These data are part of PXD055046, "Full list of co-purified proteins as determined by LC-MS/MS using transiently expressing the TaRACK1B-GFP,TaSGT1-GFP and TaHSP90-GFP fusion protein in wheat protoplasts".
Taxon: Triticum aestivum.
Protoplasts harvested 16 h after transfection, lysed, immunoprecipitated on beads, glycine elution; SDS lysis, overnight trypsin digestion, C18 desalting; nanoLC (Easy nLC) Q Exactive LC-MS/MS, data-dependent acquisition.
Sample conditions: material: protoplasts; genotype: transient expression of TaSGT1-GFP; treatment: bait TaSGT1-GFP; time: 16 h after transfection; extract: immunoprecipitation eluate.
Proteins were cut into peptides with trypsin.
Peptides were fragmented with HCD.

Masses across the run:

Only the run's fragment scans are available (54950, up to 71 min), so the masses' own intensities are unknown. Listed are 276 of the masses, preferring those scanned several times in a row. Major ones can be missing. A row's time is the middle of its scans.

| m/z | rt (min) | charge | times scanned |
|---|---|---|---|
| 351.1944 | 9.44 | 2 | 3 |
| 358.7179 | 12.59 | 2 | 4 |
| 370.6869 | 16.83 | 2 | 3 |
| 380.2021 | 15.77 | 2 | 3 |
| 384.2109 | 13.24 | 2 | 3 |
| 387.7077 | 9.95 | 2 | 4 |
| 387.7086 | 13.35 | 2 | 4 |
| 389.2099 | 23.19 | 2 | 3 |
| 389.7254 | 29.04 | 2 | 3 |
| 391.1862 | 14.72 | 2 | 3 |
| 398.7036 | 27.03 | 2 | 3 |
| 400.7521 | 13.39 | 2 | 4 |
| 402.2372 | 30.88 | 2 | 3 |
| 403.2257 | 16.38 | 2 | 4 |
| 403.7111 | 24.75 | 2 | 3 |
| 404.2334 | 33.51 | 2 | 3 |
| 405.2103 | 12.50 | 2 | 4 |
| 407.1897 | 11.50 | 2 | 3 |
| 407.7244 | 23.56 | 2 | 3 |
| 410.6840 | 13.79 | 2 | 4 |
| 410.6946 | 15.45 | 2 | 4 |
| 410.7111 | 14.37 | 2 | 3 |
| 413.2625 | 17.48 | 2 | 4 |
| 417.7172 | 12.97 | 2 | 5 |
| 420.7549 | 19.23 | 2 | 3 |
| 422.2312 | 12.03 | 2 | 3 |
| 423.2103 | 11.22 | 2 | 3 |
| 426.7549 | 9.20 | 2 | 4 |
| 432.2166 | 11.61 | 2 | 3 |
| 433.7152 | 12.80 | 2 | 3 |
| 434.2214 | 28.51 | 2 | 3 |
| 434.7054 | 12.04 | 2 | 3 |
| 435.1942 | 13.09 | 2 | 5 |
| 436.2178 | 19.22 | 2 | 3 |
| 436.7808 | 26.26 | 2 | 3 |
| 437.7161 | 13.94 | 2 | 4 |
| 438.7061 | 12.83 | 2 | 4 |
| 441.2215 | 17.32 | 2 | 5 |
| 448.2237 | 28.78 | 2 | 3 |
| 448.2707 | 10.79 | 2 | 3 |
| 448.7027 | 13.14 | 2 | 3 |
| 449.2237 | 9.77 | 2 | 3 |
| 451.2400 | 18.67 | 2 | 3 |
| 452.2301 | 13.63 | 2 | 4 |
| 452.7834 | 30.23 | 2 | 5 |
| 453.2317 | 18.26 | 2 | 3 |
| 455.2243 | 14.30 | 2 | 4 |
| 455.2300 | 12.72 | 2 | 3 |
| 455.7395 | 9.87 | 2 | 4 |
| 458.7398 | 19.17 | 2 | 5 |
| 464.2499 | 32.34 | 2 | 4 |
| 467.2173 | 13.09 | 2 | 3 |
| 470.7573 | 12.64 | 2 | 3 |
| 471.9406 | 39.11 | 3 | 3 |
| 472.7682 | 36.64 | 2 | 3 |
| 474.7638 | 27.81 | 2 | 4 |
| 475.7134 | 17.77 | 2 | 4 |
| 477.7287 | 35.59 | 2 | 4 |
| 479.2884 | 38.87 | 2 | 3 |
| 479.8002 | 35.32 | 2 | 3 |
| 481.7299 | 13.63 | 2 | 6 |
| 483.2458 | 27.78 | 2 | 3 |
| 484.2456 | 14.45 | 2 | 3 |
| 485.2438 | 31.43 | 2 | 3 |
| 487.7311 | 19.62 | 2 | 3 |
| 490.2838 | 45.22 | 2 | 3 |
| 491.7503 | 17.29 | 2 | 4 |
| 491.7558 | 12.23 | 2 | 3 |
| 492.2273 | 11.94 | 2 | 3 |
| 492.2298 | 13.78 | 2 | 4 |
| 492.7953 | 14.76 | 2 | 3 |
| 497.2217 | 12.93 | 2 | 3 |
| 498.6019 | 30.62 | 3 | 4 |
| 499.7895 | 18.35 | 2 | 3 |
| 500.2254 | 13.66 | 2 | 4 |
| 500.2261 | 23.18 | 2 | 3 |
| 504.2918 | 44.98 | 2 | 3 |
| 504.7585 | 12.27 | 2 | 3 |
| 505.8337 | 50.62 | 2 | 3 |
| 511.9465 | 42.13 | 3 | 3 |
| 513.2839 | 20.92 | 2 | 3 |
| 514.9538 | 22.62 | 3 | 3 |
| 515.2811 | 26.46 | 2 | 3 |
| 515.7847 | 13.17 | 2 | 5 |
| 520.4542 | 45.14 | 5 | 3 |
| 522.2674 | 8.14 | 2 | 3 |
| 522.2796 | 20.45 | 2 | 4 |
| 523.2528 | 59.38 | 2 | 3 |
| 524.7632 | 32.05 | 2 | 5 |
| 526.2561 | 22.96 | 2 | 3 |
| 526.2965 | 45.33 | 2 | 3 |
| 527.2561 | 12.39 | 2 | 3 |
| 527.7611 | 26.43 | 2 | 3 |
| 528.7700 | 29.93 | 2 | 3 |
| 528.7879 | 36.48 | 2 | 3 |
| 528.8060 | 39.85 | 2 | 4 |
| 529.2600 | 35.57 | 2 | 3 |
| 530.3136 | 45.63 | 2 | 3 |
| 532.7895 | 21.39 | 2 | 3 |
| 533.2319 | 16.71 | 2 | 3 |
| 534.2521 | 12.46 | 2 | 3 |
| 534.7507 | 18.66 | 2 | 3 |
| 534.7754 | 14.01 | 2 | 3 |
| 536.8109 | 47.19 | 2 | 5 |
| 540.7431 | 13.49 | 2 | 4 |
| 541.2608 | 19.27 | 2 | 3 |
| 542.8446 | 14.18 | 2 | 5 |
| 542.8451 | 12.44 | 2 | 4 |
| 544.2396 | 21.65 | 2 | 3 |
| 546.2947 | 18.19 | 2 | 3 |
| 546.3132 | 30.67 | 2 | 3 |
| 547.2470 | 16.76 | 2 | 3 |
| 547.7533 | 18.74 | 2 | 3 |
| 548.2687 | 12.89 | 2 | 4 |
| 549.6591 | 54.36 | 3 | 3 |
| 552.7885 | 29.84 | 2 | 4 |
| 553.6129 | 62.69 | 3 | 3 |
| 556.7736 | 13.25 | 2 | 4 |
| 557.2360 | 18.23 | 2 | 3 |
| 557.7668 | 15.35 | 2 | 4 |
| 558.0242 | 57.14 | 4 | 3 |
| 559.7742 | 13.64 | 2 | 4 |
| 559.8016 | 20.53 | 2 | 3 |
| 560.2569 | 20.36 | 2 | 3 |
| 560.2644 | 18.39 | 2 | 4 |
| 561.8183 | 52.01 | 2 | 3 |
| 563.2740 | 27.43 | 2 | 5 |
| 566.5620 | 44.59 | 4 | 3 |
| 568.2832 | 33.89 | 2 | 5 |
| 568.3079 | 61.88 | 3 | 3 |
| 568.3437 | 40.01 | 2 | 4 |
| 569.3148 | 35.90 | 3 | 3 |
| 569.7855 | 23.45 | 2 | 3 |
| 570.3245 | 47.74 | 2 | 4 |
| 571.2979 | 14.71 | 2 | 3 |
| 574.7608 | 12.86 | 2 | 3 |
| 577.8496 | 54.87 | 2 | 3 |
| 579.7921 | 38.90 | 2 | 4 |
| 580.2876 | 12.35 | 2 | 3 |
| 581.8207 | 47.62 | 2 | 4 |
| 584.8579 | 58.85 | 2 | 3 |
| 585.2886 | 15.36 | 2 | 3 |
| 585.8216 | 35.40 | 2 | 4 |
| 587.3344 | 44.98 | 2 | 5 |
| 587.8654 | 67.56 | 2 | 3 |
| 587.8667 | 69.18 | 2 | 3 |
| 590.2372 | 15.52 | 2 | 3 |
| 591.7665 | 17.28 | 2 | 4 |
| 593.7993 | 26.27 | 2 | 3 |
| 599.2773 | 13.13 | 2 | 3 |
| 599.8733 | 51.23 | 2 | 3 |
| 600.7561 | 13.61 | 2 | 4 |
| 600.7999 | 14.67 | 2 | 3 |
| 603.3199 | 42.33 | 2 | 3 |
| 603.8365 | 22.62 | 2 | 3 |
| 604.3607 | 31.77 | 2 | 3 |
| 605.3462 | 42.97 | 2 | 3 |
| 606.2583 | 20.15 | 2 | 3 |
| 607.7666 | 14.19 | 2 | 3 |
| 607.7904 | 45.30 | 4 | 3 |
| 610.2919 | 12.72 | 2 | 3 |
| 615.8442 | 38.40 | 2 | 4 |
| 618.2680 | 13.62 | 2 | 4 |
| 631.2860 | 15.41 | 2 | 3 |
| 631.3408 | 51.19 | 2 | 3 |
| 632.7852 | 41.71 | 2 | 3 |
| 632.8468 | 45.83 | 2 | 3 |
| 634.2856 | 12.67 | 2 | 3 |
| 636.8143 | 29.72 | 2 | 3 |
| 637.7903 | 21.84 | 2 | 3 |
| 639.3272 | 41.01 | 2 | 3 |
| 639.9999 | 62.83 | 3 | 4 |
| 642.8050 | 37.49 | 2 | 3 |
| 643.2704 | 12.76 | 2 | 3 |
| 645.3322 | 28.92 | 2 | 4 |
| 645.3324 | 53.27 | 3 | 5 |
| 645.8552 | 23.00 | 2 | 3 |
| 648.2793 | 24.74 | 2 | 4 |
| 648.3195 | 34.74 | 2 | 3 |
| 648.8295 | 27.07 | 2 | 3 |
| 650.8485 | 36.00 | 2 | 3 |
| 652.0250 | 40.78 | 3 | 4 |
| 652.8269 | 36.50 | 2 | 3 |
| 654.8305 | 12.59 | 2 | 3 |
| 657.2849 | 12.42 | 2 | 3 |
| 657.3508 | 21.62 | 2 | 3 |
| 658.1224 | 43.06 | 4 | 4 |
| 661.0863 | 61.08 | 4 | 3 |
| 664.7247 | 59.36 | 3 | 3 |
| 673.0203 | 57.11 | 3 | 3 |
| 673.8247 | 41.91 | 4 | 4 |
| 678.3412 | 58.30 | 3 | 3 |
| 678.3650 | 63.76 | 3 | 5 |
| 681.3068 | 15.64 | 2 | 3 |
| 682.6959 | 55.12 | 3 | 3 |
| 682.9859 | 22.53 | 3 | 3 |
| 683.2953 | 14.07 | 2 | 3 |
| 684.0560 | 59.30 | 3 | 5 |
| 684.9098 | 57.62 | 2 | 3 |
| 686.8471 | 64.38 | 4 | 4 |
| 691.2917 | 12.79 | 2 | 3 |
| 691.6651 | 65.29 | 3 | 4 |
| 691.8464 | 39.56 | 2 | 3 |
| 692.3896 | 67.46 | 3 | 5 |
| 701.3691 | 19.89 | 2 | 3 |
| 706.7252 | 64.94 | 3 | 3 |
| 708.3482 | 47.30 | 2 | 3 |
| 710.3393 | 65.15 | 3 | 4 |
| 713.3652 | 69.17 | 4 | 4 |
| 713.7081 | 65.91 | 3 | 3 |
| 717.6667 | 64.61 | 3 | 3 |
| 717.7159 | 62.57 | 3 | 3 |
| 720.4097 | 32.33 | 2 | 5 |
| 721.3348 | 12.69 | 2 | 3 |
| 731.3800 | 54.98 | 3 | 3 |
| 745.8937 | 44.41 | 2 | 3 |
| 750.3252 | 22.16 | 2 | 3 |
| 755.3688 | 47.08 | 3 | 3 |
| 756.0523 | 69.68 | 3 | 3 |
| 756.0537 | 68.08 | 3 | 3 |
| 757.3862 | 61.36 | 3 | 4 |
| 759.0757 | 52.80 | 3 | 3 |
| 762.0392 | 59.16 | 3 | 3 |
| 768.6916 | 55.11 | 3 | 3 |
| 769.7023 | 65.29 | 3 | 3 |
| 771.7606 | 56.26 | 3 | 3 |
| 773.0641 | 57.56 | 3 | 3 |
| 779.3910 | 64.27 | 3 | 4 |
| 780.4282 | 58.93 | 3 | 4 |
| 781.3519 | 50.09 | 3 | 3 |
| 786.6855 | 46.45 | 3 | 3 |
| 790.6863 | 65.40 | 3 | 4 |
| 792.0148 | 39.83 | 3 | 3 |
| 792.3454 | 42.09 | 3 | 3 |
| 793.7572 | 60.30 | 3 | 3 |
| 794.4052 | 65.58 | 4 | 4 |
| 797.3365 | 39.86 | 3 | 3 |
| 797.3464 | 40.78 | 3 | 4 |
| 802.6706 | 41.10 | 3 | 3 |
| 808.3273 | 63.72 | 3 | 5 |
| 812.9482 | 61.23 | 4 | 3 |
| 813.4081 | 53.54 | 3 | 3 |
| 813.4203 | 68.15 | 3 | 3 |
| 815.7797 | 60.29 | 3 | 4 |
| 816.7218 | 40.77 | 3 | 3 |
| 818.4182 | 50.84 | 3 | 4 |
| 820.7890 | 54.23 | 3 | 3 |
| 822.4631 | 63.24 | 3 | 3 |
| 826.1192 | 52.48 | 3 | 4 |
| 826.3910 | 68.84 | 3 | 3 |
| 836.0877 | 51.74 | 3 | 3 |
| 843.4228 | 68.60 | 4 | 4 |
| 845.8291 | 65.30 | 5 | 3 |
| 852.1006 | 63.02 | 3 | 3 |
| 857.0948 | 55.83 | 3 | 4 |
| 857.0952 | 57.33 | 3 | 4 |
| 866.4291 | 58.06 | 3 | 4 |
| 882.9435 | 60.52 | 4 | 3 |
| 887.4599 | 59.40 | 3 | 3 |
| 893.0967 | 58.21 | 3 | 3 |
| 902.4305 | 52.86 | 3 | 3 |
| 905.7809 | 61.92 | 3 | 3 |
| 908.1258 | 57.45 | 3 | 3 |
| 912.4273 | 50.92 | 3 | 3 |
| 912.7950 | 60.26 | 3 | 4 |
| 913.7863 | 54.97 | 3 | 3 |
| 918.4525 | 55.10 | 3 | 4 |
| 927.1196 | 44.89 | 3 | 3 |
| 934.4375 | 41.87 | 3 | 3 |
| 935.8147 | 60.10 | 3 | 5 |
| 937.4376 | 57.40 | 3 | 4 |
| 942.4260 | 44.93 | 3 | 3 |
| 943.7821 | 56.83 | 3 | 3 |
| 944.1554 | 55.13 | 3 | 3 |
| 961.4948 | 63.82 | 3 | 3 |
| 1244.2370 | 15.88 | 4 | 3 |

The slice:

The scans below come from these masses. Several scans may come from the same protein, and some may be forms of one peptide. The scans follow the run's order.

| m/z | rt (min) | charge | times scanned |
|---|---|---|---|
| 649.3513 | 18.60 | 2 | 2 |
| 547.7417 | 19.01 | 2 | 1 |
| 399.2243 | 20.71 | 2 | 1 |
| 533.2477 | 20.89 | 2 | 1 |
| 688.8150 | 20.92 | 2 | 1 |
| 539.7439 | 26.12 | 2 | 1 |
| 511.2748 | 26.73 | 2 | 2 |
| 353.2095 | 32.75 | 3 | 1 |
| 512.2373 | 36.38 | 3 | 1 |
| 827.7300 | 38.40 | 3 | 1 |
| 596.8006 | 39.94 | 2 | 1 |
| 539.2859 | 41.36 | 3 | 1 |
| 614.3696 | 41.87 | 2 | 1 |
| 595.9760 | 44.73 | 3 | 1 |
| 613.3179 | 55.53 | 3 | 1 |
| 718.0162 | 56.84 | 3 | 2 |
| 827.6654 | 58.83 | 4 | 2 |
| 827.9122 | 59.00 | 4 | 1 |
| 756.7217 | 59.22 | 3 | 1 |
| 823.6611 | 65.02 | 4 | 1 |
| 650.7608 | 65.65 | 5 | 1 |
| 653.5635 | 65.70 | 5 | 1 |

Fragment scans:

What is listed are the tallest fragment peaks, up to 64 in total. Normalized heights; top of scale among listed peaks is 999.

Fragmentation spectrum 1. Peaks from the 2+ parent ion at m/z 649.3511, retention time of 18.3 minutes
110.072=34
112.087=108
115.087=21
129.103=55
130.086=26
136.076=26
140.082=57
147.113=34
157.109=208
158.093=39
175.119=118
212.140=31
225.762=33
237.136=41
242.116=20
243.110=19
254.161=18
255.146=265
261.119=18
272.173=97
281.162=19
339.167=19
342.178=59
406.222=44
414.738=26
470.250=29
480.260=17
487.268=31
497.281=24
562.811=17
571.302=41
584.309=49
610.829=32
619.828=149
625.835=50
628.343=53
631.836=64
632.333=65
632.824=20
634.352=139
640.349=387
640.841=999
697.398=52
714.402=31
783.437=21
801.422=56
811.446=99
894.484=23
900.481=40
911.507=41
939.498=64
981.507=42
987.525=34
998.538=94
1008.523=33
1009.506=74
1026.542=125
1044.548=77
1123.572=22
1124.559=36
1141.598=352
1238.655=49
What it could be: {"RPGSVSLNQSPR": 0.99}
Protein: Coatomer subunit alpha (LOC123099147, A0A3B6JS61)
Assignments: [(112.087, "imm(R-NH3)"), (157.109, "y1-H2O"), (158.093, "y1-NH3"), (175.119, "y1"), (237.136, "b2-NH3"), (242.116, "internal PGS"), (243.110, "internal NQ"), (254.161, "b2"), (255.146, "y2-NH3"), (272.173, "y2"), (342.178, "y3-NH3"), (406.222, "b8++"), (470.250, "b9++"), (480.260, "b5-NH3"), (487.268, "y4"), (497.281, "b5"), (571.302, "y11++"), (584.309, "b6"), (640.349, "prec-H2O++"), (640.841, "prec-NH3++"), (697.398, "b7"), (714.402, "y6"), (801.422, "y7"), (811.446, "b8"), (900.481, "y8"), (911.507, "a9"), (939.498, "b9"), (987.525, "y9"), (998.538, "a10"), (1008.523, "b10-H2O"), (1009.506, "b10-NH3"), (1026.542, "b10"), (1044.548, "y10"), (1123.572, "b11"), (1124.559, "y11-NH3"), (1141.598, "y11")]

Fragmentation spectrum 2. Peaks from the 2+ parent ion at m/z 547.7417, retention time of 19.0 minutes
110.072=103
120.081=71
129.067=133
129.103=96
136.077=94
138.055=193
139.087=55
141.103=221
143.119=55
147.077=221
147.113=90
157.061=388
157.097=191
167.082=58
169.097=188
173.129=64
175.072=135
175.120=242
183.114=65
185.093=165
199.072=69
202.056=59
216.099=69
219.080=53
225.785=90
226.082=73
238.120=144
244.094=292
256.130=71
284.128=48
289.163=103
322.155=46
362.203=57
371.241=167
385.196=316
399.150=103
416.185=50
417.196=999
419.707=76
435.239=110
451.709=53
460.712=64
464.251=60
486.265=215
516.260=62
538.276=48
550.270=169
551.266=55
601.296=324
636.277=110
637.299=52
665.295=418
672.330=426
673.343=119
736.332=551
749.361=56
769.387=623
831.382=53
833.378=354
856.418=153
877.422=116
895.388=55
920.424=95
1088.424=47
What it could be: {"SSSPADDIM(ox)R": 0.99}
Protein: Coatomer subunit alpha (LOC123099147, A0A3B6JS61)
Assignments: [(141.103, "internal PA-CO"), (147.077, "a2"), (157.061, "b2-H2O"), (157.097, "internal SP-CO"), (167.082, "internal SP-H2O"), (169.097, "internal PA"), (175.072, "b2"), (175.120, "y1"), (185.093, "internal SP"), (238.120, "internal SPA-H2O"), (244.094, "b3-H2O"), (256.130, "internal SPA"), (322.155, "y2"), (371.241, "y3-CH4SO"), (385.196, "y7-CH4SO++"), (399.150, "internal PADD"), (417.196, "y7++"), (435.239, "y3"), (451.709, "y8-H2O++"), (460.712, "y8++"), (550.270, "y4"), (601.296, "y5-CH4SO"), (665.295, "y5"), (672.330, "y6-CH4SO"), (736.332, "y6"), (769.387, "y7-CH4SO"), (833.378, "y7"), (856.418, "y8-CH4SO"), (920.424, "y8")]

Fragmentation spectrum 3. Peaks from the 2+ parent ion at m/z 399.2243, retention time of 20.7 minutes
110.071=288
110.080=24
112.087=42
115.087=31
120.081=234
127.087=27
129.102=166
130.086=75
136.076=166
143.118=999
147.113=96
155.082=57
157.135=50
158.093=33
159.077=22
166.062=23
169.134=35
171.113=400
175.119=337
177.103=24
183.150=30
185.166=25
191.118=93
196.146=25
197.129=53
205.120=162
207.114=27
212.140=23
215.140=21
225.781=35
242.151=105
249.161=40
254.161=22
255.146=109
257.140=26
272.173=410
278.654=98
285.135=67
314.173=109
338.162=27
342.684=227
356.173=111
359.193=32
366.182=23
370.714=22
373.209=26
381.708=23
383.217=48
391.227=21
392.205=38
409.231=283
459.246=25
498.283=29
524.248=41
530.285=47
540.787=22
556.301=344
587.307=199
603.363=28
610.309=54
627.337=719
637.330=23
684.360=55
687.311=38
What it could be: {"GLAFHPR": 0.95}
Protein: Coatomer subunit alpha (LOC123099147, A0A3B6JS61)
Assignments: [(110.071, "imm(H)"), (112.087, "imm(R-NH3)"), (120.081, "imm(F)"), (143.118, "a2"), (158.093, "y1-NH3"), (171.113, "b2"), (175.119, "y1"), (242.151, "b3"), (254.161, "y2-H2O"), (255.146, "y2-NH3"), (257.140, "internal FH-CO"), (272.173, "y2"), (278.654, "y4++"), (285.135, "internal FH"), (314.173, "y5++"), (356.173, "internal AFH"), (370.714, "y6++"), (392.205, "y3-NH3"), (409.231, "y3"), (556.301, "y4"), (610.309, "y5-NH3"), (627.337, "y5")]

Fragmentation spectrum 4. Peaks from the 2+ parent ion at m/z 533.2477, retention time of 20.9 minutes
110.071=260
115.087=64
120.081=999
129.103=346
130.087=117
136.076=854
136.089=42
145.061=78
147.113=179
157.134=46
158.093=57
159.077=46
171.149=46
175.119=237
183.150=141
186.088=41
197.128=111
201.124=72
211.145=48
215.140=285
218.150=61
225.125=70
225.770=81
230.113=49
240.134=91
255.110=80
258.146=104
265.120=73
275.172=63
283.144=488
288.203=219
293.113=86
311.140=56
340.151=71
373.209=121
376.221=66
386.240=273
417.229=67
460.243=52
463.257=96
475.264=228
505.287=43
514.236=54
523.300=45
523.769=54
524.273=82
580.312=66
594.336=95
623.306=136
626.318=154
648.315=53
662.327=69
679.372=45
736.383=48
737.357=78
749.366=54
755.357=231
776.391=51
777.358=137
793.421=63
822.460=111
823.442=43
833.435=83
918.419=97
What it could be: {"FYEYSTQK": 0.99}
Protein: Coatomer subunit alpha (LOC123099147, A0A3B6JS61)
Assignments: [(120.081, "imm(F)"), (129.103, "y1-H2O"), (130.087, "y1-NH3"), (136.076, "imm(Y)"), (147.113, "y1"), (230.113, "internal TQ"), (258.146, "y2-NH3"), (265.120, "internal YE-CO"), (275.172, "y2"), (283.144, "a2"), (293.113, "internal YE"), (311.140, "b2"), (376.221, "y3"), (463.257, "y4"), (626.318, "y5"), (737.357, "y6-H2O"), (755.357, "y6"), (918.419, "y7")]
Another precursor seems to contribute: ELDIAHPAAK, 2+, precursor 532.79. Ions: y2 218.150, y4 386.240, y5 523.300, y6 594.336, b7 776.391

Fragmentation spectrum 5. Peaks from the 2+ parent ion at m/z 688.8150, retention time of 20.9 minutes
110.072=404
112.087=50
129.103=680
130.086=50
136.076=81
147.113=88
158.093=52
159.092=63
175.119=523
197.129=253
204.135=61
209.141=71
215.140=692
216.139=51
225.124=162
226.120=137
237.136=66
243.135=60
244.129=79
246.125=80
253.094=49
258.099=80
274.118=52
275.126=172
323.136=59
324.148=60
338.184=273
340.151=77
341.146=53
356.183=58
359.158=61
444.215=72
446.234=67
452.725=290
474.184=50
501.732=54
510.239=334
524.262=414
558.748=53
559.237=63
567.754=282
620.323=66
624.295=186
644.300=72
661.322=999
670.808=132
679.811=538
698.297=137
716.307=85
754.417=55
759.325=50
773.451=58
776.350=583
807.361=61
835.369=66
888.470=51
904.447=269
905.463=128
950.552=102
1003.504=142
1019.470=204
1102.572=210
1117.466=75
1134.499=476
What it could be: {"EIDDKDHWYR": 0.50, "ELDDKDHWYR": 0.50}
Mass alone cannot separate the I and L versions.
Protein: Coatomer subunit alpha (LOC123099147, A0A3B6JS61)
Assignments, assuming the first: [(110.072, "imm(H)"), (112.087, "imm(R-NH3)"), (136.076, "imm(Y)"), (158.093, "y1-NH3"), (159.092, "imm(W)"), (175.119, "y1"), (215.140, "a2"), (225.124, "b2-H2O"), (243.135, "b2"), (244.129, "internal DK"), (253.094, "internal DH"), (324.148, "internal HW"), (338.184, "y2"), (340.151, "b3-H2O"), (359.158, "internal DDK"), (444.215, "y6-NH3++"), (452.725, "y6++"), (474.184, "internal DDKD"), (510.239, "y7++"), (524.262, "y3"), (558.748, "y8-H2O++"), (559.237, "y8-NH3++"), (567.754, "y8++"), (624.295, "y9++"), (644.300, "y4-NH3"), (661.322, "y4"), (679.811, "prec-H2O++"), (698.297, "b6-H2O"), (716.307, "b6"), (759.325, "y5-NH3"), (776.350, "y5"), (904.447, "y6"), (1019.470, "y7"), (1117.466, "y8-NH3"), (1134.499, "y8")]

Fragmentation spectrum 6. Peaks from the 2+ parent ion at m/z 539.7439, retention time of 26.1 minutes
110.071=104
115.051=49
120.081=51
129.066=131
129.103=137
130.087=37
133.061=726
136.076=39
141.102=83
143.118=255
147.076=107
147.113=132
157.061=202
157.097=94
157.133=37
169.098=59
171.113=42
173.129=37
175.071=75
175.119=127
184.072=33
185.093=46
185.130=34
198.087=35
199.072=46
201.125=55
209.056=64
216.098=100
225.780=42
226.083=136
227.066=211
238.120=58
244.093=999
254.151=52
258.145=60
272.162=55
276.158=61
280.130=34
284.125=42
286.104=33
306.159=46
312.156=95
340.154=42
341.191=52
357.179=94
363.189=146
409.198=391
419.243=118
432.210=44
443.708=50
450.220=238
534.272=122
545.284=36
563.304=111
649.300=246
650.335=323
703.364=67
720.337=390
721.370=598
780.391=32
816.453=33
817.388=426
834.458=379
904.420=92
Against scan 2, the neutral mass is about 16.00 Da lighter. The peaks in common include scan 2's b2 and y1. Shifted by that mass: that scan's y2 to 306.159, y3 to 419.243, y4 to 534.272, y5 to 649.300, y6 to 720.337.
What it could be: {"SSSPADDIMR": 0.99}
Protein: Coatomer subunit alpha (LOC123099147, A0A3B6JS61)
Assignments: [(147.076, "a2"), (157.061, "b2-H2O"), (175.071, "b2"), (175.119, "y1"), (244.093, "b3-H2O"), (284.125, "internal PAD"), (306.159, "y2"), (409.198, "y7++"), (419.243, "y3"), (443.708, "y8-H2O++"), (534.272, "y4"), (649.300, "y5"), (720.337, "y6"), (817.388, "y7"), (904.420, "y8")]
Another precursor seems to contribute: DQLASLSSEK, 2+, precursor 539.27. Ions: y1 147.113, y2 276.158, b3 357.179, y3 363.189, y4 450.220, y5 563.304, y6 650.335, y7 721.370, y8 834.458

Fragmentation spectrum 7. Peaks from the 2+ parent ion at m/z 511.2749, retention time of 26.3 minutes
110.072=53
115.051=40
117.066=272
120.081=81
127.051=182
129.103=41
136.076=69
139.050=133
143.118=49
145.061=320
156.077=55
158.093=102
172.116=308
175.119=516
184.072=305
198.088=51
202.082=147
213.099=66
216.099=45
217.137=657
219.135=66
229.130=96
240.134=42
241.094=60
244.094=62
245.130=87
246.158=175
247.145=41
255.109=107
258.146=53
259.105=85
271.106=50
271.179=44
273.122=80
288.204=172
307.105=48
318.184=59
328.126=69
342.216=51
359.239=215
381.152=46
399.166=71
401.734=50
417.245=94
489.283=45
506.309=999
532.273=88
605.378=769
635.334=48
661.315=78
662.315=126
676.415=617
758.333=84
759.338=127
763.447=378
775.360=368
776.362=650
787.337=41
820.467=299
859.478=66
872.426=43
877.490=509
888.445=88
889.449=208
What it could be: {"GSGGSAVFIAR": 0.99}
Protein: Coatomer subunit alpha (LOC123099147, A0A3B6JS61)
Assignments: [(115.051, "internal GG"), (117.066, "a2"), (120.081, "imm(F)"), (127.051, "b2-H2O"), (145.061, "b2"), (158.093, "y1-NH3"), (175.119, "y1"), (184.072, "b3-H2O"), (198.088, "internal GSA-H2O"), (202.082, "b3"), (216.099, "internal GSA"), (229.130, "y2-NH3"), (240.134, "internal SAV-H2O"), (241.094, "b4-H2O"), (246.158, "y2"), (247.145, "internal VF"), (258.146, "internal SAV"), (259.105, "b4"), (273.122, "internal GGSA"), (318.184, "internal AVF"), (328.126, "b5-H2O"), (342.216, "y3-NH3"), (359.239, "y3"), (399.166, "b6-H2O"), (401.734, "y8-H2O++"), (489.283, "y4-NH3"), (506.309, "y4"), (605.378, "y5"), (676.415, "y6"), (763.447, "y7"), (820.467, "y8"), (859.478, "y9-H2O"), (877.490, "y9")]

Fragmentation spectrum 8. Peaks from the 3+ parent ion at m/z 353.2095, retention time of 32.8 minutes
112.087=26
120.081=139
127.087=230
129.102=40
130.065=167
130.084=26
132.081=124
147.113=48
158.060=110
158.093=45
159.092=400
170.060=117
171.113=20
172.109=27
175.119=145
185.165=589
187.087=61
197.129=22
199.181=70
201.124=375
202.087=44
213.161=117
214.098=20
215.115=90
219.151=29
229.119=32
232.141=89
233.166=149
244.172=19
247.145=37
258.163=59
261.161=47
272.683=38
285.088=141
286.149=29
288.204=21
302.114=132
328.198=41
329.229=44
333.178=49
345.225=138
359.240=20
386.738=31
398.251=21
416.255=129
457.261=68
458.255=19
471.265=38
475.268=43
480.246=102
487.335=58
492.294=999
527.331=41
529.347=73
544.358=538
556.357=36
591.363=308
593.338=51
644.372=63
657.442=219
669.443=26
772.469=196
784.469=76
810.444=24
What it could be: {"VWDIGALRK": 0.98}
Protein: Coatomer subunit alpha (LOC123099147, A0A3B6JS61)
Assignments: [(112.087, "imm(R-NH3)"), (129.102, "y1-H2O"), (130.084, "y1-NH3"), (147.113, "y1"), (159.092, "imm(W)"), (244.172, "y4++"), (258.163, "a2"), (272.683, "y5++"), (329.229, "y6++"), (386.738, "y7++"), (398.251, "internal GALR"), (471.265, "y8-NH3++"), (487.335, "y4"), (527.331, "y5-NH3"), (544.358, "y5"), (657.442, "y6"), (772.469, "y7")]

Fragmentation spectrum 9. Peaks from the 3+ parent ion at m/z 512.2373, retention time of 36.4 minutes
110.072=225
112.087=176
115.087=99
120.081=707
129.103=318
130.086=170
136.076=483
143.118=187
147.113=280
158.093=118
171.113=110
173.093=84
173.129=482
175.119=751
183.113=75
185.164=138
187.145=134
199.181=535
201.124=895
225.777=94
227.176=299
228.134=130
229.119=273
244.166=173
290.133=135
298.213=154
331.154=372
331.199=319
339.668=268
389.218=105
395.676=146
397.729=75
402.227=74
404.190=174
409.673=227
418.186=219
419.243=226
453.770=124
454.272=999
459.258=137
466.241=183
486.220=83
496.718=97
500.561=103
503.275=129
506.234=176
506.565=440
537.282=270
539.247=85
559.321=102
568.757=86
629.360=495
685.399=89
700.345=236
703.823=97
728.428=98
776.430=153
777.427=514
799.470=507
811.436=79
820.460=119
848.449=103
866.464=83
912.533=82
What it could be: {"QGNVGIVEYAYQR, carrying a calcium ion in place of two protons (+37.947 Da) at an undetermined site": 0.65}
Protein: Coatomer subunit alpha (LOC123099147, A0A3B6JS61), if the peptide is right
Assignments: [(112.087, "imm(R-NH3)"), (136.076, "imm(Y)"), (158.093, "a2"), (175.119, "y1"), (466.241, "y3"), (506.234, "prec-H2O+++"), (506.565, "prec-NH3+++"), (537.282, "y4"), (568.757, "y9++"), (700.345, "y5"), (703.823, "y12++")]

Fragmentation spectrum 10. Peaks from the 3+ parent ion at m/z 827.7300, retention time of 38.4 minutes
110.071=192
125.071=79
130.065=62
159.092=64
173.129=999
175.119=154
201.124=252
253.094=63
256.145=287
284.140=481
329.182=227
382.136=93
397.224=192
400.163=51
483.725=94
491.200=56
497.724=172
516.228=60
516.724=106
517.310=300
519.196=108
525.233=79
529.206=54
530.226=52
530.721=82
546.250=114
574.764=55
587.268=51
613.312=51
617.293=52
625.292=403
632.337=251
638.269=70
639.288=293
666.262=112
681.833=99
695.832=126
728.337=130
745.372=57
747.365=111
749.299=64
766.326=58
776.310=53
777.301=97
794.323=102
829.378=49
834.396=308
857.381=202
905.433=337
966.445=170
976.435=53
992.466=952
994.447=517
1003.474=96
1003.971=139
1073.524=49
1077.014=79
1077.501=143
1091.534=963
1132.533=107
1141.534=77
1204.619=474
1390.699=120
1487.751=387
What it could be: {"TVQFHDEHPWIVSASDDQTIR": 0.99}
Protein: Coatomer subunit alpha (LOC123099147, A0A3B6JS61)
Assignments: [(110.071, "imm(H)"), (159.092, "imm(W)"), (173.129, "a2"), (175.119, "y1"), (201.124, "b2"), (253.094, "internal HD"), (256.145, "internal PW-CO"), (284.140, "internal PW"), (329.182, "b3"), (382.136, "internal HDE"), (397.224, "internal PWI"), (400.163, "internal FHD"), (497.724, "b8++"), (517.310, "y4"), (519.196, "internal HDEH"), (529.206, "internal FHDE"), (546.250, "b9++"), (613.312, "b5"), (632.337, "y5"), (639.288, "b10++"), (695.832, "b11++"), (728.337, "b6"), (745.372, "b12++"), (747.365, "y6"), (834.396, "y7"), (857.381, "b7"), (905.433, "y8"), (966.445, "a8"), (976.435, "b8-H2O"), (992.466, "y9"), (994.447, "b8"), (1003.474, "y17++"), (1003.971, "y17++ iso1"), (1073.524, "y10-H2O"), (1077.014, "y18++"), (1091.534, "y10"), (1132.533, "y19-NH3++"), (1204.619, "y11"), (1390.699, "y12"), (1487.751, "y13")]

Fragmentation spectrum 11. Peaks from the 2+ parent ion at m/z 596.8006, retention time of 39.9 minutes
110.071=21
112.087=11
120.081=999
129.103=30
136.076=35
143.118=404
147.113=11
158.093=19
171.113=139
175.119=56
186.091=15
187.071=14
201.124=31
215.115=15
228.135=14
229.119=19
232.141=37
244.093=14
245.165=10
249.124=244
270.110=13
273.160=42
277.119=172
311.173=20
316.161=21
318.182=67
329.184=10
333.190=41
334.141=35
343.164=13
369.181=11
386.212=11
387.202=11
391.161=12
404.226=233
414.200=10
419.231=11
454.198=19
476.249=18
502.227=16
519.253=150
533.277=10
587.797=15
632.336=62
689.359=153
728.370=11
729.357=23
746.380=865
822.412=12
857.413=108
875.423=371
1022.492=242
What it could be: {"GIFEGGLDATGR": 0.99}
Protein: Coatomer subunit alpha (LOC123099147, A0A3B6JS61)
Assignments: [(112.087, "imm(R-NH3)"), (120.081, "imm(F)"), (143.118, "a2"), (158.093, "y1-NH3"), (171.113, "b2"), (175.119, "y1"), (187.071, "internal EG"), (201.124, "internal LD-CO"), (215.115, "y2-NH3"), (228.135, "internal GGL"), (229.119, "internal LD"), (232.141, "y2"), (244.093, "internal EGG"), (249.124, "internal FE-CO"), (277.119, "internal FE"), (316.161, "y3-NH3"), (318.182, "b3"), (333.190, "y3"), (334.141, "internal FEG"), (343.164, "internal GGLD"), (386.212, "y4-H2O"), (387.202, "y4-NH3"), (391.161, "internal FEGG"), (404.226, "y4"), (502.227, "y5-NH3"), (519.253, "y5"), (587.797, "prec-H2O++"), (632.336, "y6"), (689.359, "y7"), (728.370, "y8-H2O"), (729.357, "y8-NH3"), (746.380, "y8"), (857.413, "y9-H2O"), (875.423, "y9"), (1022.492, "y10")]

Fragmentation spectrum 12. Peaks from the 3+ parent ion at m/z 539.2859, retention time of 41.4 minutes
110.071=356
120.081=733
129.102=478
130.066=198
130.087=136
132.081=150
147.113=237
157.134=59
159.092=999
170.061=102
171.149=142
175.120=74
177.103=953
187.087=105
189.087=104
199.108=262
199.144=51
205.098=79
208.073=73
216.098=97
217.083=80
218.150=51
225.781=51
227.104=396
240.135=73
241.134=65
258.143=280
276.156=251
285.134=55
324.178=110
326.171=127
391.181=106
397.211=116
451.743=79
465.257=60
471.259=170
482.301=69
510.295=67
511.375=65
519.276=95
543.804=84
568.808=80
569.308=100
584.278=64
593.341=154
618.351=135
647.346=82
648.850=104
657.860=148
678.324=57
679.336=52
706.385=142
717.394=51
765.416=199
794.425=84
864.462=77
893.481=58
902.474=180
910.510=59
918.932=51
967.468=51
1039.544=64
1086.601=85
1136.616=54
What it could be: {"GFPEVALHFVKDEK": 0.99}
Protein: Coatomer subunit alpha (LOC123099147, A0A3B6JS61)
Assignments: [(110.071, "imm(H)"), (120.081, "imm(F)"), (129.102, "y1-H2O"), (130.087, "y1-NH3"), (147.113, "y1"), (177.103, "a2"), (187.087, "b2-H2O"), (199.108, "internal PE-CO"), (205.098, "b2"), (227.104, "internal PE"), (258.143, "y2-H2O"), (276.156, "y2"), (285.134, "internal HF"), (326.171, "internal PEV"), (391.181, "y3"), (397.211, "internal PEVA"), (451.743, "y7++"), (471.259, "y12+++"), (510.295, "internal PEVAL"), (519.276, "y4"), (543.804, "y9++"), (593.341, "y10++"), (618.351, "y5"), (648.850, "y11-H2O++"), (657.860, "y11++"), (706.385, "y12++"), (765.416, "y6"), (902.474, "y7"), (1086.601, "y9")]

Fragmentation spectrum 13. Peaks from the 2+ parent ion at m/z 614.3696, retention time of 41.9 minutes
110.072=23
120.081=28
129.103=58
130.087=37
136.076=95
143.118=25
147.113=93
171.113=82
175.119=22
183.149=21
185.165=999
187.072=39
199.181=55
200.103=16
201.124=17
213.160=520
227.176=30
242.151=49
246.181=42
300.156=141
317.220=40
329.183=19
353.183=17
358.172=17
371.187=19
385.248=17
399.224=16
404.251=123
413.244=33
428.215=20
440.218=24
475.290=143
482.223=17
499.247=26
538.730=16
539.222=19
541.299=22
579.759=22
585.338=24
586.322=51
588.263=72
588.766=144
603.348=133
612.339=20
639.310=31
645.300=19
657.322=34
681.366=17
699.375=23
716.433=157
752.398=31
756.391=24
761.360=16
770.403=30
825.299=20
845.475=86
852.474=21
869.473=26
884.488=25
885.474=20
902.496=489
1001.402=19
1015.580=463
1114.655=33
What it could be: {"LVLGELQASAVK": 0.99}
Protein: Coatomer subunit alpha (LOC123099147, A0A3B6JS61)
Assignments: [(129.103, "y1-H2O"), (130.087, "y1-NH3"), (143.118, "internal LG-CO"), (147.113, "y1"), (171.113, "internal LG"), (185.165, "a2"), (187.072, "internal GE"), (200.103, "internal QA"), (213.160, "b2"), (242.151, "internal LQ"), (246.181, "y2"), (300.156, "internal LGE"), (317.220, "y3"), (329.183, "internal ASAV"), (358.172, "internal QASA"), (399.224, "internal VLGE"), (404.251, "y4"), (428.215, "internal GELQ"), (475.290, "y5"), (585.338, "y6-H2O"), (586.322, "y6-NH3"), (603.348, "y6"), (716.433, "y7"), (845.475, "y8"), (884.488, "y9-H2O"), (885.474, "y9-NH3"), (902.496, "y9"), (1015.580, "y10"), (1114.655, "y11")]

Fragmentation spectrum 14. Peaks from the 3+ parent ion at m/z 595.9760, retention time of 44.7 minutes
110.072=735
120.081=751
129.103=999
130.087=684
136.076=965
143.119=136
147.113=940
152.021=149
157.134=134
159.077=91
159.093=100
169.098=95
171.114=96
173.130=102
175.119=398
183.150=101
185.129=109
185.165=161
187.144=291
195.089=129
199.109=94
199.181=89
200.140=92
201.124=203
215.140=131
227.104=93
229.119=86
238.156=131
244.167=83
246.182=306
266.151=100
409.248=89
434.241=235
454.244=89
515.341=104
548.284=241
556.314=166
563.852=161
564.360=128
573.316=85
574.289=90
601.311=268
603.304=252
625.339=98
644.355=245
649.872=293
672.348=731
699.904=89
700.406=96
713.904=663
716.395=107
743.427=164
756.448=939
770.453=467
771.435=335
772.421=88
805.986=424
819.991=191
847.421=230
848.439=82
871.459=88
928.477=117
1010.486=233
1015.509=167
What it could be: {"ERPAFAVSGDTVFYVK": 0.99}
Protein: Coatomer subunit alpha (LOC123099147, A0A3B6JS61)
Assignments: [(120.081, "imm(F)"), (129.103, "y1-H2O"), (130.087, "y1-NH3"), (136.076, "imm(Y)"), (147.113, "y1"), (246.182, "y2"), (409.248, "y3"), (454.244, "b4"), (556.314, "y4"), (573.316, "a5"), (601.311, "b5"), (644.355, "a6"), (672.348, "b6"), (871.459, "y7"), (928.477, "y8"), (1015.509, "y9")]

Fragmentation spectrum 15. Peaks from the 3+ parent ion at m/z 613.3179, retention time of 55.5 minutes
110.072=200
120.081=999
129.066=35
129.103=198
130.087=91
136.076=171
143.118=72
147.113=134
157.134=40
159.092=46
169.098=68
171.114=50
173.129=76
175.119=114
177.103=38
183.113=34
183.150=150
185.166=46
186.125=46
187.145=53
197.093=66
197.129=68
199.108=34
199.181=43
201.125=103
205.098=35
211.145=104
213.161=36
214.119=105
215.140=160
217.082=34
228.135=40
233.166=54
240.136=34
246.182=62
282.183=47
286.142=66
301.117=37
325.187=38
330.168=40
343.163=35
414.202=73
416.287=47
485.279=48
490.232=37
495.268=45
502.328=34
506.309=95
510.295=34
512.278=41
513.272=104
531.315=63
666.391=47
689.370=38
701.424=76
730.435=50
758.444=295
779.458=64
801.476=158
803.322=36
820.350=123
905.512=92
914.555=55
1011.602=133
What it could be: {"LTQM(ox)NTDLFGGIDAVVK": 0.99}
Protein: Coatomer subunit alpha (LOC123099147, A0A3B6JS61)
Assignments: [(120.081, "imm(F)"), (129.103, "y1-H2O"), (130.087, "y1-NH3"), (143.118, "internal GI-CO"), (147.113, "y1"), (171.114, "internal GI"), (173.129, "y3++"), (177.103, "internal FG-CO"), (187.145, "a2"), (197.129, "b2-H2O"), (205.098, "internal FG"), (215.140, "b2"), (217.082, "internal TD"), (228.135, "internal GGI"), (246.182, "y2"), (286.142, "internal GID"), (325.187, "b3-H2O"), (330.168, "internal TDL"), (343.163, "internal GGID"), (416.287, "y4"), (490.232, "b4"), (531.315, "y5"), (701.424, "y7"), (758.444, "y8"), (803.322, "b7-NH3"), (820.350, "b7"), (905.512, "y9")]

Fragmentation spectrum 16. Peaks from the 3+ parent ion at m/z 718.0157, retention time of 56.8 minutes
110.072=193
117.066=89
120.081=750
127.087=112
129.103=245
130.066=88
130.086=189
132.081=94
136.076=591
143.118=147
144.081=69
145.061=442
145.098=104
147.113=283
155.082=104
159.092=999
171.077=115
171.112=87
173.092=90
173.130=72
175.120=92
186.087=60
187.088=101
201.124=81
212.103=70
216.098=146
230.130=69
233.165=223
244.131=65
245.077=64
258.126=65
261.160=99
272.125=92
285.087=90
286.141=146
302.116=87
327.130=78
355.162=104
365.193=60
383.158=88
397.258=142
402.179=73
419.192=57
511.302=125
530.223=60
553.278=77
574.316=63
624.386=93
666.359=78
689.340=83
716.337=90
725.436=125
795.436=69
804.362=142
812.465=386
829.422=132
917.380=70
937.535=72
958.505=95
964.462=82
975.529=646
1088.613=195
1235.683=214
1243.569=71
What it could be: {"SGAWDEN(deam)GVFIYSTLNHIK": 0.90}
Protein: Coatomer subunit alpha (LOC123099147, A0A3B6JS61)
Assignments: [(110.072, "imm(H)"), (117.066, "a2"), (120.081, "imm(F)"), (129.103, "y1-H2O"), (130.086, "y1-NH3"), (136.076, "imm(Y)"), (145.061, "b2"), (147.113, "y1"), (159.092, "imm(W)"), (216.098, "b3"), (230.130, "internal AW-CO"), (233.165, "internal FI-CO"), (245.077, "internal DE"), (258.126, "internal AW"), (261.160, "internal FI"), (272.125, "internal N(deam)GV"), (302.116, "internal WD"), (365.193, "internal LNH"), (397.258, "y3"), (402.179, "b4"), (419.192, "internal N(deam)GVF"), (511.302, "y4"), (624.386, "y5"), (725.436, "y6"), (795.436, "y7-NH3"), (812.465, "y7"), (958.505, "y8-NH3"), (975.529, "y8"), (1088.613, "y9"), (1235.683, "y10")]

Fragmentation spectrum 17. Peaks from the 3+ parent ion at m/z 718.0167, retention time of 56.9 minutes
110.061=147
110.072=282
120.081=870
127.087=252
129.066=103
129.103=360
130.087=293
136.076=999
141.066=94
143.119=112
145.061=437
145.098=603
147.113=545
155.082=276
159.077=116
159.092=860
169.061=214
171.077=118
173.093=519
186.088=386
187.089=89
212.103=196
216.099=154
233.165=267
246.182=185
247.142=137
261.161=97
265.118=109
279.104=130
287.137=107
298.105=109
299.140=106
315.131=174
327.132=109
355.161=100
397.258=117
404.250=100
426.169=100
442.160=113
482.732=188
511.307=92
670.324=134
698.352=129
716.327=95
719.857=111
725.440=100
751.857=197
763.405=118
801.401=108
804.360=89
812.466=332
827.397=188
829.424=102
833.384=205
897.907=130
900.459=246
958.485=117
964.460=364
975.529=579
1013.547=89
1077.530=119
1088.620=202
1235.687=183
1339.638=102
The same precursor as scan 16 and at about the same time. Shared peaks include that scan's b3, y1, y3, y6, y7, y8, y9 and y10.
What it could be: {"SGAWDEN(deam)GVFIYSTLNHIK": 0.85}
Protein: Coatomer subunit alpha (LOC123099147, A0A3B6JS61)
Assignments: [(110.072, "imm(H)"), (120.081, "imm(F)"), (129.066, "internal GA"), (129.103, "y1-H2O"), (130.087, "y1-NH3"), (136.076, "imm(Y)"), (145.061, "b2"), (147.113, "y1"), (159.092, "imm(W)"), (216.099, "b3"), (233.165, "internal FI-CO"), (261.161, "internal FI"), (397.258, "y3"), (725.440, "y6"), (812.466, "y7"), (975.529, "y8"), (1088.620, "y9"), (1235.687, "y10")]

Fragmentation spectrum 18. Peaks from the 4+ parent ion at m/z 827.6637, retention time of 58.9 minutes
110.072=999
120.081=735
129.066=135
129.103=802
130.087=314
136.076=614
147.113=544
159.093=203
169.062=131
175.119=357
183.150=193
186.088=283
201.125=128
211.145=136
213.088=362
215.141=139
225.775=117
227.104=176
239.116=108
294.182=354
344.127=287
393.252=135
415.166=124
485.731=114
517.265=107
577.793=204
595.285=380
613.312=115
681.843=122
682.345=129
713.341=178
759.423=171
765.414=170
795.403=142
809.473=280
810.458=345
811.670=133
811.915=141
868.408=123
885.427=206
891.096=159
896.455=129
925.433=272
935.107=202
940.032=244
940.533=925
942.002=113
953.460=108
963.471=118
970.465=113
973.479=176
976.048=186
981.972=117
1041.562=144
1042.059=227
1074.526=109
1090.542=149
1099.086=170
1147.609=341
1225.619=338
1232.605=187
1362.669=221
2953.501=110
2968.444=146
What it could be: {"EHDRFWVLAAHPEM(ox)NLLAAGHDSGMIVFK": 0.90}
Protein: Coatomer subunit alpha (LOC123099147, A0A3B6JS61)
Assignments: [(110.072, "imm(H)"), (120.081, "imm(F)"), (129.103, "y1-H2O"), (130.087, "y1-NH3"), (147.113, "y1"), (159.093, "imm(W)"), (239.116, "a2"), (294.182, "y2"), (393.252, "y3"), (485.731, "b7++"), (517.265, "y9++"), (577.793, "b9++"), (613.312, "b10++"), (681.843, "b11++"), (682.345, "b11++ iso1"), (795.403, "y28++++"), (868.408, "b14++"), (891.096, "b24+++"), (896.455, "y8"), (925.433, "b15++"), (970.465, "b7"), (973.479, "y18++"), (981.972, "b16++"), (1090.542, "y10"), (1225.619, "b10"), (1232.605, "y12"), (1362.669, "b11")]

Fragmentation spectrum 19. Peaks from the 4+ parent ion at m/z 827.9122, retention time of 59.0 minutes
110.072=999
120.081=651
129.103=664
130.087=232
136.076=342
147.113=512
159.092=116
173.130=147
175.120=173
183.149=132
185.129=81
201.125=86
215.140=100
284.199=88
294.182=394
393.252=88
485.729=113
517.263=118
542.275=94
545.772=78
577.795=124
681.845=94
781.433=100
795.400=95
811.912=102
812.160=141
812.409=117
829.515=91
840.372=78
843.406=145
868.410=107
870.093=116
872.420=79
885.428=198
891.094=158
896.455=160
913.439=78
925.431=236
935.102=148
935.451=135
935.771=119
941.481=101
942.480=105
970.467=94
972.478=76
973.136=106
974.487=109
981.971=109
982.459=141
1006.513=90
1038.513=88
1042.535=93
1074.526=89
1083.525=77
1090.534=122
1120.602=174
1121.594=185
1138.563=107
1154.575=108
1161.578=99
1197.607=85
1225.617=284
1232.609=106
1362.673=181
What it could be: {"EHDRFWVLAAHPEM(ox)NLLAAGHDSGMIVFK with an M+1 precursor": 0.90, "EHDRFWVLAAHP(ox)EMNLLAAGHDSGMIVFK with an M+1 precursor": 0.05}
These differ only in where the modification sits.
Protein: Coatomer subunit alpha (LOC123099147, A0A3B6JS61)
Assignments, assuming the first: [(110.072, "imm(H)"), (120.081, "imm(F)"), (129.103, "y1-H2O"), (130.087, "y1-NH3"), (147.113, "y1"), (159.092, "imm(W)"), (185.129, "internal LA"), (284.199, "internal VLA"), (294.182, "y2"), (393.252, "y3"), (485.729, "b7++"), (517.263, "y9++"), (542.275, "b8++"), (545.772, "y10++"), (577.795, "b9++"), (681.845, "b11++"), (781.433, "y7"), (795.400, "y28++++"), (868.410, "b14++"), (891.094, "b24+++"), (896.455, "y8"), (925.431, "b15++"), (970.467, "b7"), (972.478, "b26+++"), (981.971, "b16++"), (1038.513, "b17++"), (1083.525, "b8"), (1090.534, "y10"), (1154.575, "b9"), (1161.578, "y11"), (1225.617, "b10"), (1232.609, "y12"), (1362.673, "b11")]

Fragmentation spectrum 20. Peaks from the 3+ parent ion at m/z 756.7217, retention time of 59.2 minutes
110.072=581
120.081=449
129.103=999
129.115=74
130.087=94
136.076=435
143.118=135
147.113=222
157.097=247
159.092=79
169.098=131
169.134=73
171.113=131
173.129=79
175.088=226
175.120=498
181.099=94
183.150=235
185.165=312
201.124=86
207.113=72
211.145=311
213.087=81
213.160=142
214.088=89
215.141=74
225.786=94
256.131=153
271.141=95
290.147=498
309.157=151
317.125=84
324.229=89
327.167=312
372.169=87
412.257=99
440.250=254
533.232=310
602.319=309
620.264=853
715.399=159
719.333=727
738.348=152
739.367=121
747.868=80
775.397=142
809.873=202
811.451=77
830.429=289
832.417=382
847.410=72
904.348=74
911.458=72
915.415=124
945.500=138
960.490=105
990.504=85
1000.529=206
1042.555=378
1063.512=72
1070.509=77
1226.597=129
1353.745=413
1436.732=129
What it could be: {"GVNW(ox)ASFHPTLPLIVSGADDR": 0.65, "GVNWASFH(ox)PTLPLIVSGADDR": 0.05}
These differ only in where the modification sits.
Protein: Coatomer subunit alpha (LOC123099147, A0A3B6JS61), if the peptide is right
Assignments, assuming the first: [(110.072, "imm(H)"), (120.081, "imm(F)"), (129.103, "a2"), (129.115, "imm(R)"), (157.097, "b2"), (159.092, "imm(W)"), (175.120, "y1"), (183.150, "internal LP-CO"), (185.165, "internal IV-CO"), (211.145, "internal LP"), (213.160, "internal IV"), (215.141, "internal TL"), (271.141, "b3"), (290.147, "y2"), (317.125, "internal NW(ox)"), (324.229, "internal LPL"), (372.169, "internal SFH"), (533.232, "y5"), (620.264, "y6"), (719.333, "y7"), (832.417, "y8"), (915.415, "b8"), (945.500, "y9"), (990.504, "y18-H2O++"), (1042.555, "y10"), (1226.597, "b11"), (1353.745, "y13"), (1436.732, "b13")]

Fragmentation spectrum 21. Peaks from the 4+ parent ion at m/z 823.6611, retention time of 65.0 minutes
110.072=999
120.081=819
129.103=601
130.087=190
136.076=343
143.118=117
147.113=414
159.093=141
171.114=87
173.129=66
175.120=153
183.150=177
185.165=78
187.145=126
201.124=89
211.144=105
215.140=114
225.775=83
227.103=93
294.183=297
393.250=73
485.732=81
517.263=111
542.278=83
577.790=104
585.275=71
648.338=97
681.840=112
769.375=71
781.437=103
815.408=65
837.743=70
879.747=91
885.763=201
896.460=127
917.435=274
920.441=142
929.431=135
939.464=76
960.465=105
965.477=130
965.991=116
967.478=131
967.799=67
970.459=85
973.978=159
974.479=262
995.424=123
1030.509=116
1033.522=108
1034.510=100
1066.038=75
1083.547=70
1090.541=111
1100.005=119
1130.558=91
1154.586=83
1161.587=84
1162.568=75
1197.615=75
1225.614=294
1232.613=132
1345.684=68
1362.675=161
Against scan 18, this peptide measures about 16.01 Da lighter. Recurring here: that scan's b11++, y1, y2, y3, y8, y9++, y10 and y12. Moved by the same mass, divided by the ion's charge: scan 18's b15++ to 917.435, b16++ to 973.978, b24+++ to 885.763, y18++ to 965.477.
What it could be: {"EHDRFWVLAAHPEMNLLAAGHDSGMIVFK": 0.99}
Protein: Coatomer subunit alpha (LOC123099147, A0A3B6JS61)
Assignments: [(110.072, "imm(H)"), (120.081, "imm(F)"), (129.103, "y1-H2O"), (130.087, "y1-NH3"), (147.113, "y1"), (159.093, "imm(W)"), (227.103, "internal PE"), (294.183, "y2"), (393.250, "y3"), (485.732, "b7++"), (517.263, "y9++"), (542.278, "b8++"), (577.790, "b9++"), (585.275, "internal PEMNL"), (681.840, "b11++"), (781.437, "y7"), (837.743, "b22+++"), (885.763, "b24+++"), (896.460, "y8"), (917.435, "b15++"), (929.431, "b25+++"), (965.477, "y18++"), (970.459, "b7"), (973.978, "b16++"), (974.479, "b16++ iso1"), (1030.509, "b17++"), (1033.522, "y9"), (1066.038, "b18++"), (1083.547, "b8"), (1090.541, "y10"), (1154.586, "b9"), (1161.587, "y11"), (1197.615, "a10"), (1225.614, "b10"), (1232.613, "y12"), (1345.684, "y13"), (1362.675, "b11")]

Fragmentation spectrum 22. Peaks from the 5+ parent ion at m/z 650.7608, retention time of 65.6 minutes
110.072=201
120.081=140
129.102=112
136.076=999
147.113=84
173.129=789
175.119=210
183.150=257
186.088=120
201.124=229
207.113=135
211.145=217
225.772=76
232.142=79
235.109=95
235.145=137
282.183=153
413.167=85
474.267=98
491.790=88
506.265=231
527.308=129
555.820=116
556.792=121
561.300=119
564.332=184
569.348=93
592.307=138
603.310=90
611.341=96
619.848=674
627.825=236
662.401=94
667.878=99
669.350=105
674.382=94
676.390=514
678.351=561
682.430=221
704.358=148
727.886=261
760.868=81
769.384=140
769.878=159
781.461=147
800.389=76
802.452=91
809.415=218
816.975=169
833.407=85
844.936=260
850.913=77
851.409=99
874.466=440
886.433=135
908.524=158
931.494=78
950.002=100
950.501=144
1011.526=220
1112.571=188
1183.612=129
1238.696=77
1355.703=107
What it could be: {"KRVEILENAGQLPLAYVTAATHGLTEIADR": 0.99}
Protein: Coatomer subunit alpha (LOC123099147, A0A3B6JS61)
Assignments: [(110.072, "imm(H)"), (136.076, "imm(Y)"), (173.129, "internal VT-CO"), (175.119, "y1"), (183.150, "internal LP-CO"), (186.088, "internal NA"), (201.124, "internal VT"), (207.113, "internal AY-CO"), (211.145, "internal LP"), (235.109, "internal AY"), (282.183, "internal PLA"), (474.267, "y4"), (491.790, "b8++"), (506.265, "y9++"), (527.308, "b9++"), (555.820, "b10++"), (556.792, "y10++"), (592.307, "y11++"), (603.310, "y5"), (611.341, "b11-NH3++"), (619.848, "b11++"), (627.825, "y12++"), (667.878, "b12-NH3++"), (669.350, "y13-H2O++"), (676.390, "b12++"), (678.351, "y13++"), (704.358, "y6"), (727.886, "y14++"), (781.461, "b14++"), (809.415, "y15++"), (816.975, "b15++"), (844.936, "y16++"), (874.466, "y8"), (950.002, "y18++"), (950.501, "y18++ iso1"), (1011.526, "y9"), (1112.571, "y10"), (1183.612, "y11"), (1238.696, "b11"), (1355.703, "y13")]

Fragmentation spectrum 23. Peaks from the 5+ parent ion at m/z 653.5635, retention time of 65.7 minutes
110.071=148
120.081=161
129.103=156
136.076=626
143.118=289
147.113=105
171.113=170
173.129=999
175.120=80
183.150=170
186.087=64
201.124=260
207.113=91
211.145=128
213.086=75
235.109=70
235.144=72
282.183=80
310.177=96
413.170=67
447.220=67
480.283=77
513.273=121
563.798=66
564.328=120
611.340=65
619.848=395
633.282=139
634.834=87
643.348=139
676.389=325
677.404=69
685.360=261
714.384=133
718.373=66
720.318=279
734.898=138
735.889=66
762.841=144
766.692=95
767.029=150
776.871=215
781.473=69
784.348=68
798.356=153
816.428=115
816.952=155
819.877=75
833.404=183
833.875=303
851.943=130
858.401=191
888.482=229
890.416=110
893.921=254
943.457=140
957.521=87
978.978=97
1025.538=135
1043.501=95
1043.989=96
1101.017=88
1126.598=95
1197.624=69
What it could be: {"KRVEILENAGQLPLAYVTAATHGLTEIAER": 0.90}
Protein: a variant or close relative of Coatomer subunit alpha (LOC123099147, A0A3B6JS61)
Assignments: [(110.071, "imm(H)"), (136.076, "imm(Y)"), (175.120, "y1"), (282.183, "internal PLA"), (513.273, "y9++"), (563.798, "y10++"), (611.340, "b11-NH3++"), (619.848, "b11++"), (634.834, "y12++"), (676.389, "b12++"), (685.360, "y13++"), (718.373, "y6"), (734.898, "y14++"), (816.428, "y15++"), (851.943, "y16++"), (888.482, "y8"), (1025.538, "y9"), (1126.598, "y10"), (1197.624, "y11")]

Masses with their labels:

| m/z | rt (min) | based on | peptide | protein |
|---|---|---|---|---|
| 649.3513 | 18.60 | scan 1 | RPGSVSLNQSPR | Coatomer subunit alpha (A0A3B6JS61) |
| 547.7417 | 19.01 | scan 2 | SSSPADDIM(ox)R | Coatomer subunit alpha (A0A3B6JS61) |
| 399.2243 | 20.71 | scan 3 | GLAFHPR | Coatomer subunit alpha (A0A3B6JS61) |
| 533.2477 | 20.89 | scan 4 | FYEYSTQK | Coatomer subunit alpha (A0A3B6JS61) |
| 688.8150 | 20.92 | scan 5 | EIDDKDHWYR (I or L uncertain) | Coatomer subunit alpha (A0A3B6JS61) |
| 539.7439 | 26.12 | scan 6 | SSSPADDIMR | Coatomer subunit alpha (A0A3B6JS61) |
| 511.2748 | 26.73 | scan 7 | GSGGSAVFIAR | Coatomer subunit alpha (A0A3B6JS61) |
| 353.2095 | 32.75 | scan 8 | VWDIGALRK | Coatomer subunit alpha (A0A3B6JS61) |
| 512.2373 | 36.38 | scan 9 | QGNVGIVEYAYQR, carrying a calcium ion in place of two protons (+37.947 Da) at an undetermined site (uncertain) | Coatomer subunit alpha (A0A3B6JS61), if the peptide is right |
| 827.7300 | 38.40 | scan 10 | TVQFHDEHPWIVSASDDQTIR | Coatomer subunit alpha (A0A3B6JS61) |
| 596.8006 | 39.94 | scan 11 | GIFEGGLDATGR | Coatomer subunit alpha (A0A3B6JS61) |
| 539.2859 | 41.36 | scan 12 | GFPEVALHFVKDEK | Coatomer subunit alpha (A0A3B6JS61) |
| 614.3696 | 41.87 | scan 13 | LVLGELQASAVK | Coatomer subunit alpha (A0A3B6JS61) |
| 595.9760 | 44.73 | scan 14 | ERPAFAVSGDTVFYVK | Coatomer subunit alpha (A0A3B6JS61) |
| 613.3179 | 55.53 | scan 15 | LTQM(ox)NTDLFGGIDAVVK | Coatomer subunit alpha (A0A3B6JS61) |
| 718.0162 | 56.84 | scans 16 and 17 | SGAWDEN(deam)GVFIYSTLNHIK | Coatomer subunit alpha (A0A3B6JS61) |
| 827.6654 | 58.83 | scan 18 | EHDRFWVLAAHPEM(ox)NLLAAGHDSGMIVFK | Coatomer subunit alpha (A0A3B6JS61) |
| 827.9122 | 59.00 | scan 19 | EHDRFWVLAAHPEM(ox)NLLAAGHDSGMIVFK with an M+1 precursor (site uncertain) | Coatomer subunit alpha (A0A3B6JS61) |
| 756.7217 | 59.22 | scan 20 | GVNW(ox)ASFHPTLPLIVSGADDR (uncertain) | Coatomer subunit alpha (A0A3B6JS61), if the peptide is right |
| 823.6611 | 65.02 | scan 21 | EHDRFWVLAAHPEMNLLAAGHDSGMIVFK | Coatomer subunit alpha (A0A3B6JS61) |
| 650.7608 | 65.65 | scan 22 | KRVEILENAGQLPLAYVTAATHGLTEIADR | Coatomer subunit alpha (A0A3B6JS61) |
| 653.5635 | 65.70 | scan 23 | KRVEILENAGQLPLAYVTAATHGLTEIAER | a variant or close relative of Coatomer subunit alpha (A0A3B6JS61) |

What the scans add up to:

- Scans 1, 2, 3, 4, 5, 6, 7, 8, 10, 11, 12, 13, 14, 15, 16, 17, 18, 19, 21, 22 and 23: 17 peptides of Coatomer subunit alpha (LOC123099147, A0A3B6JS61) or of its close relatives. Scans 9 and 20 may belong here too.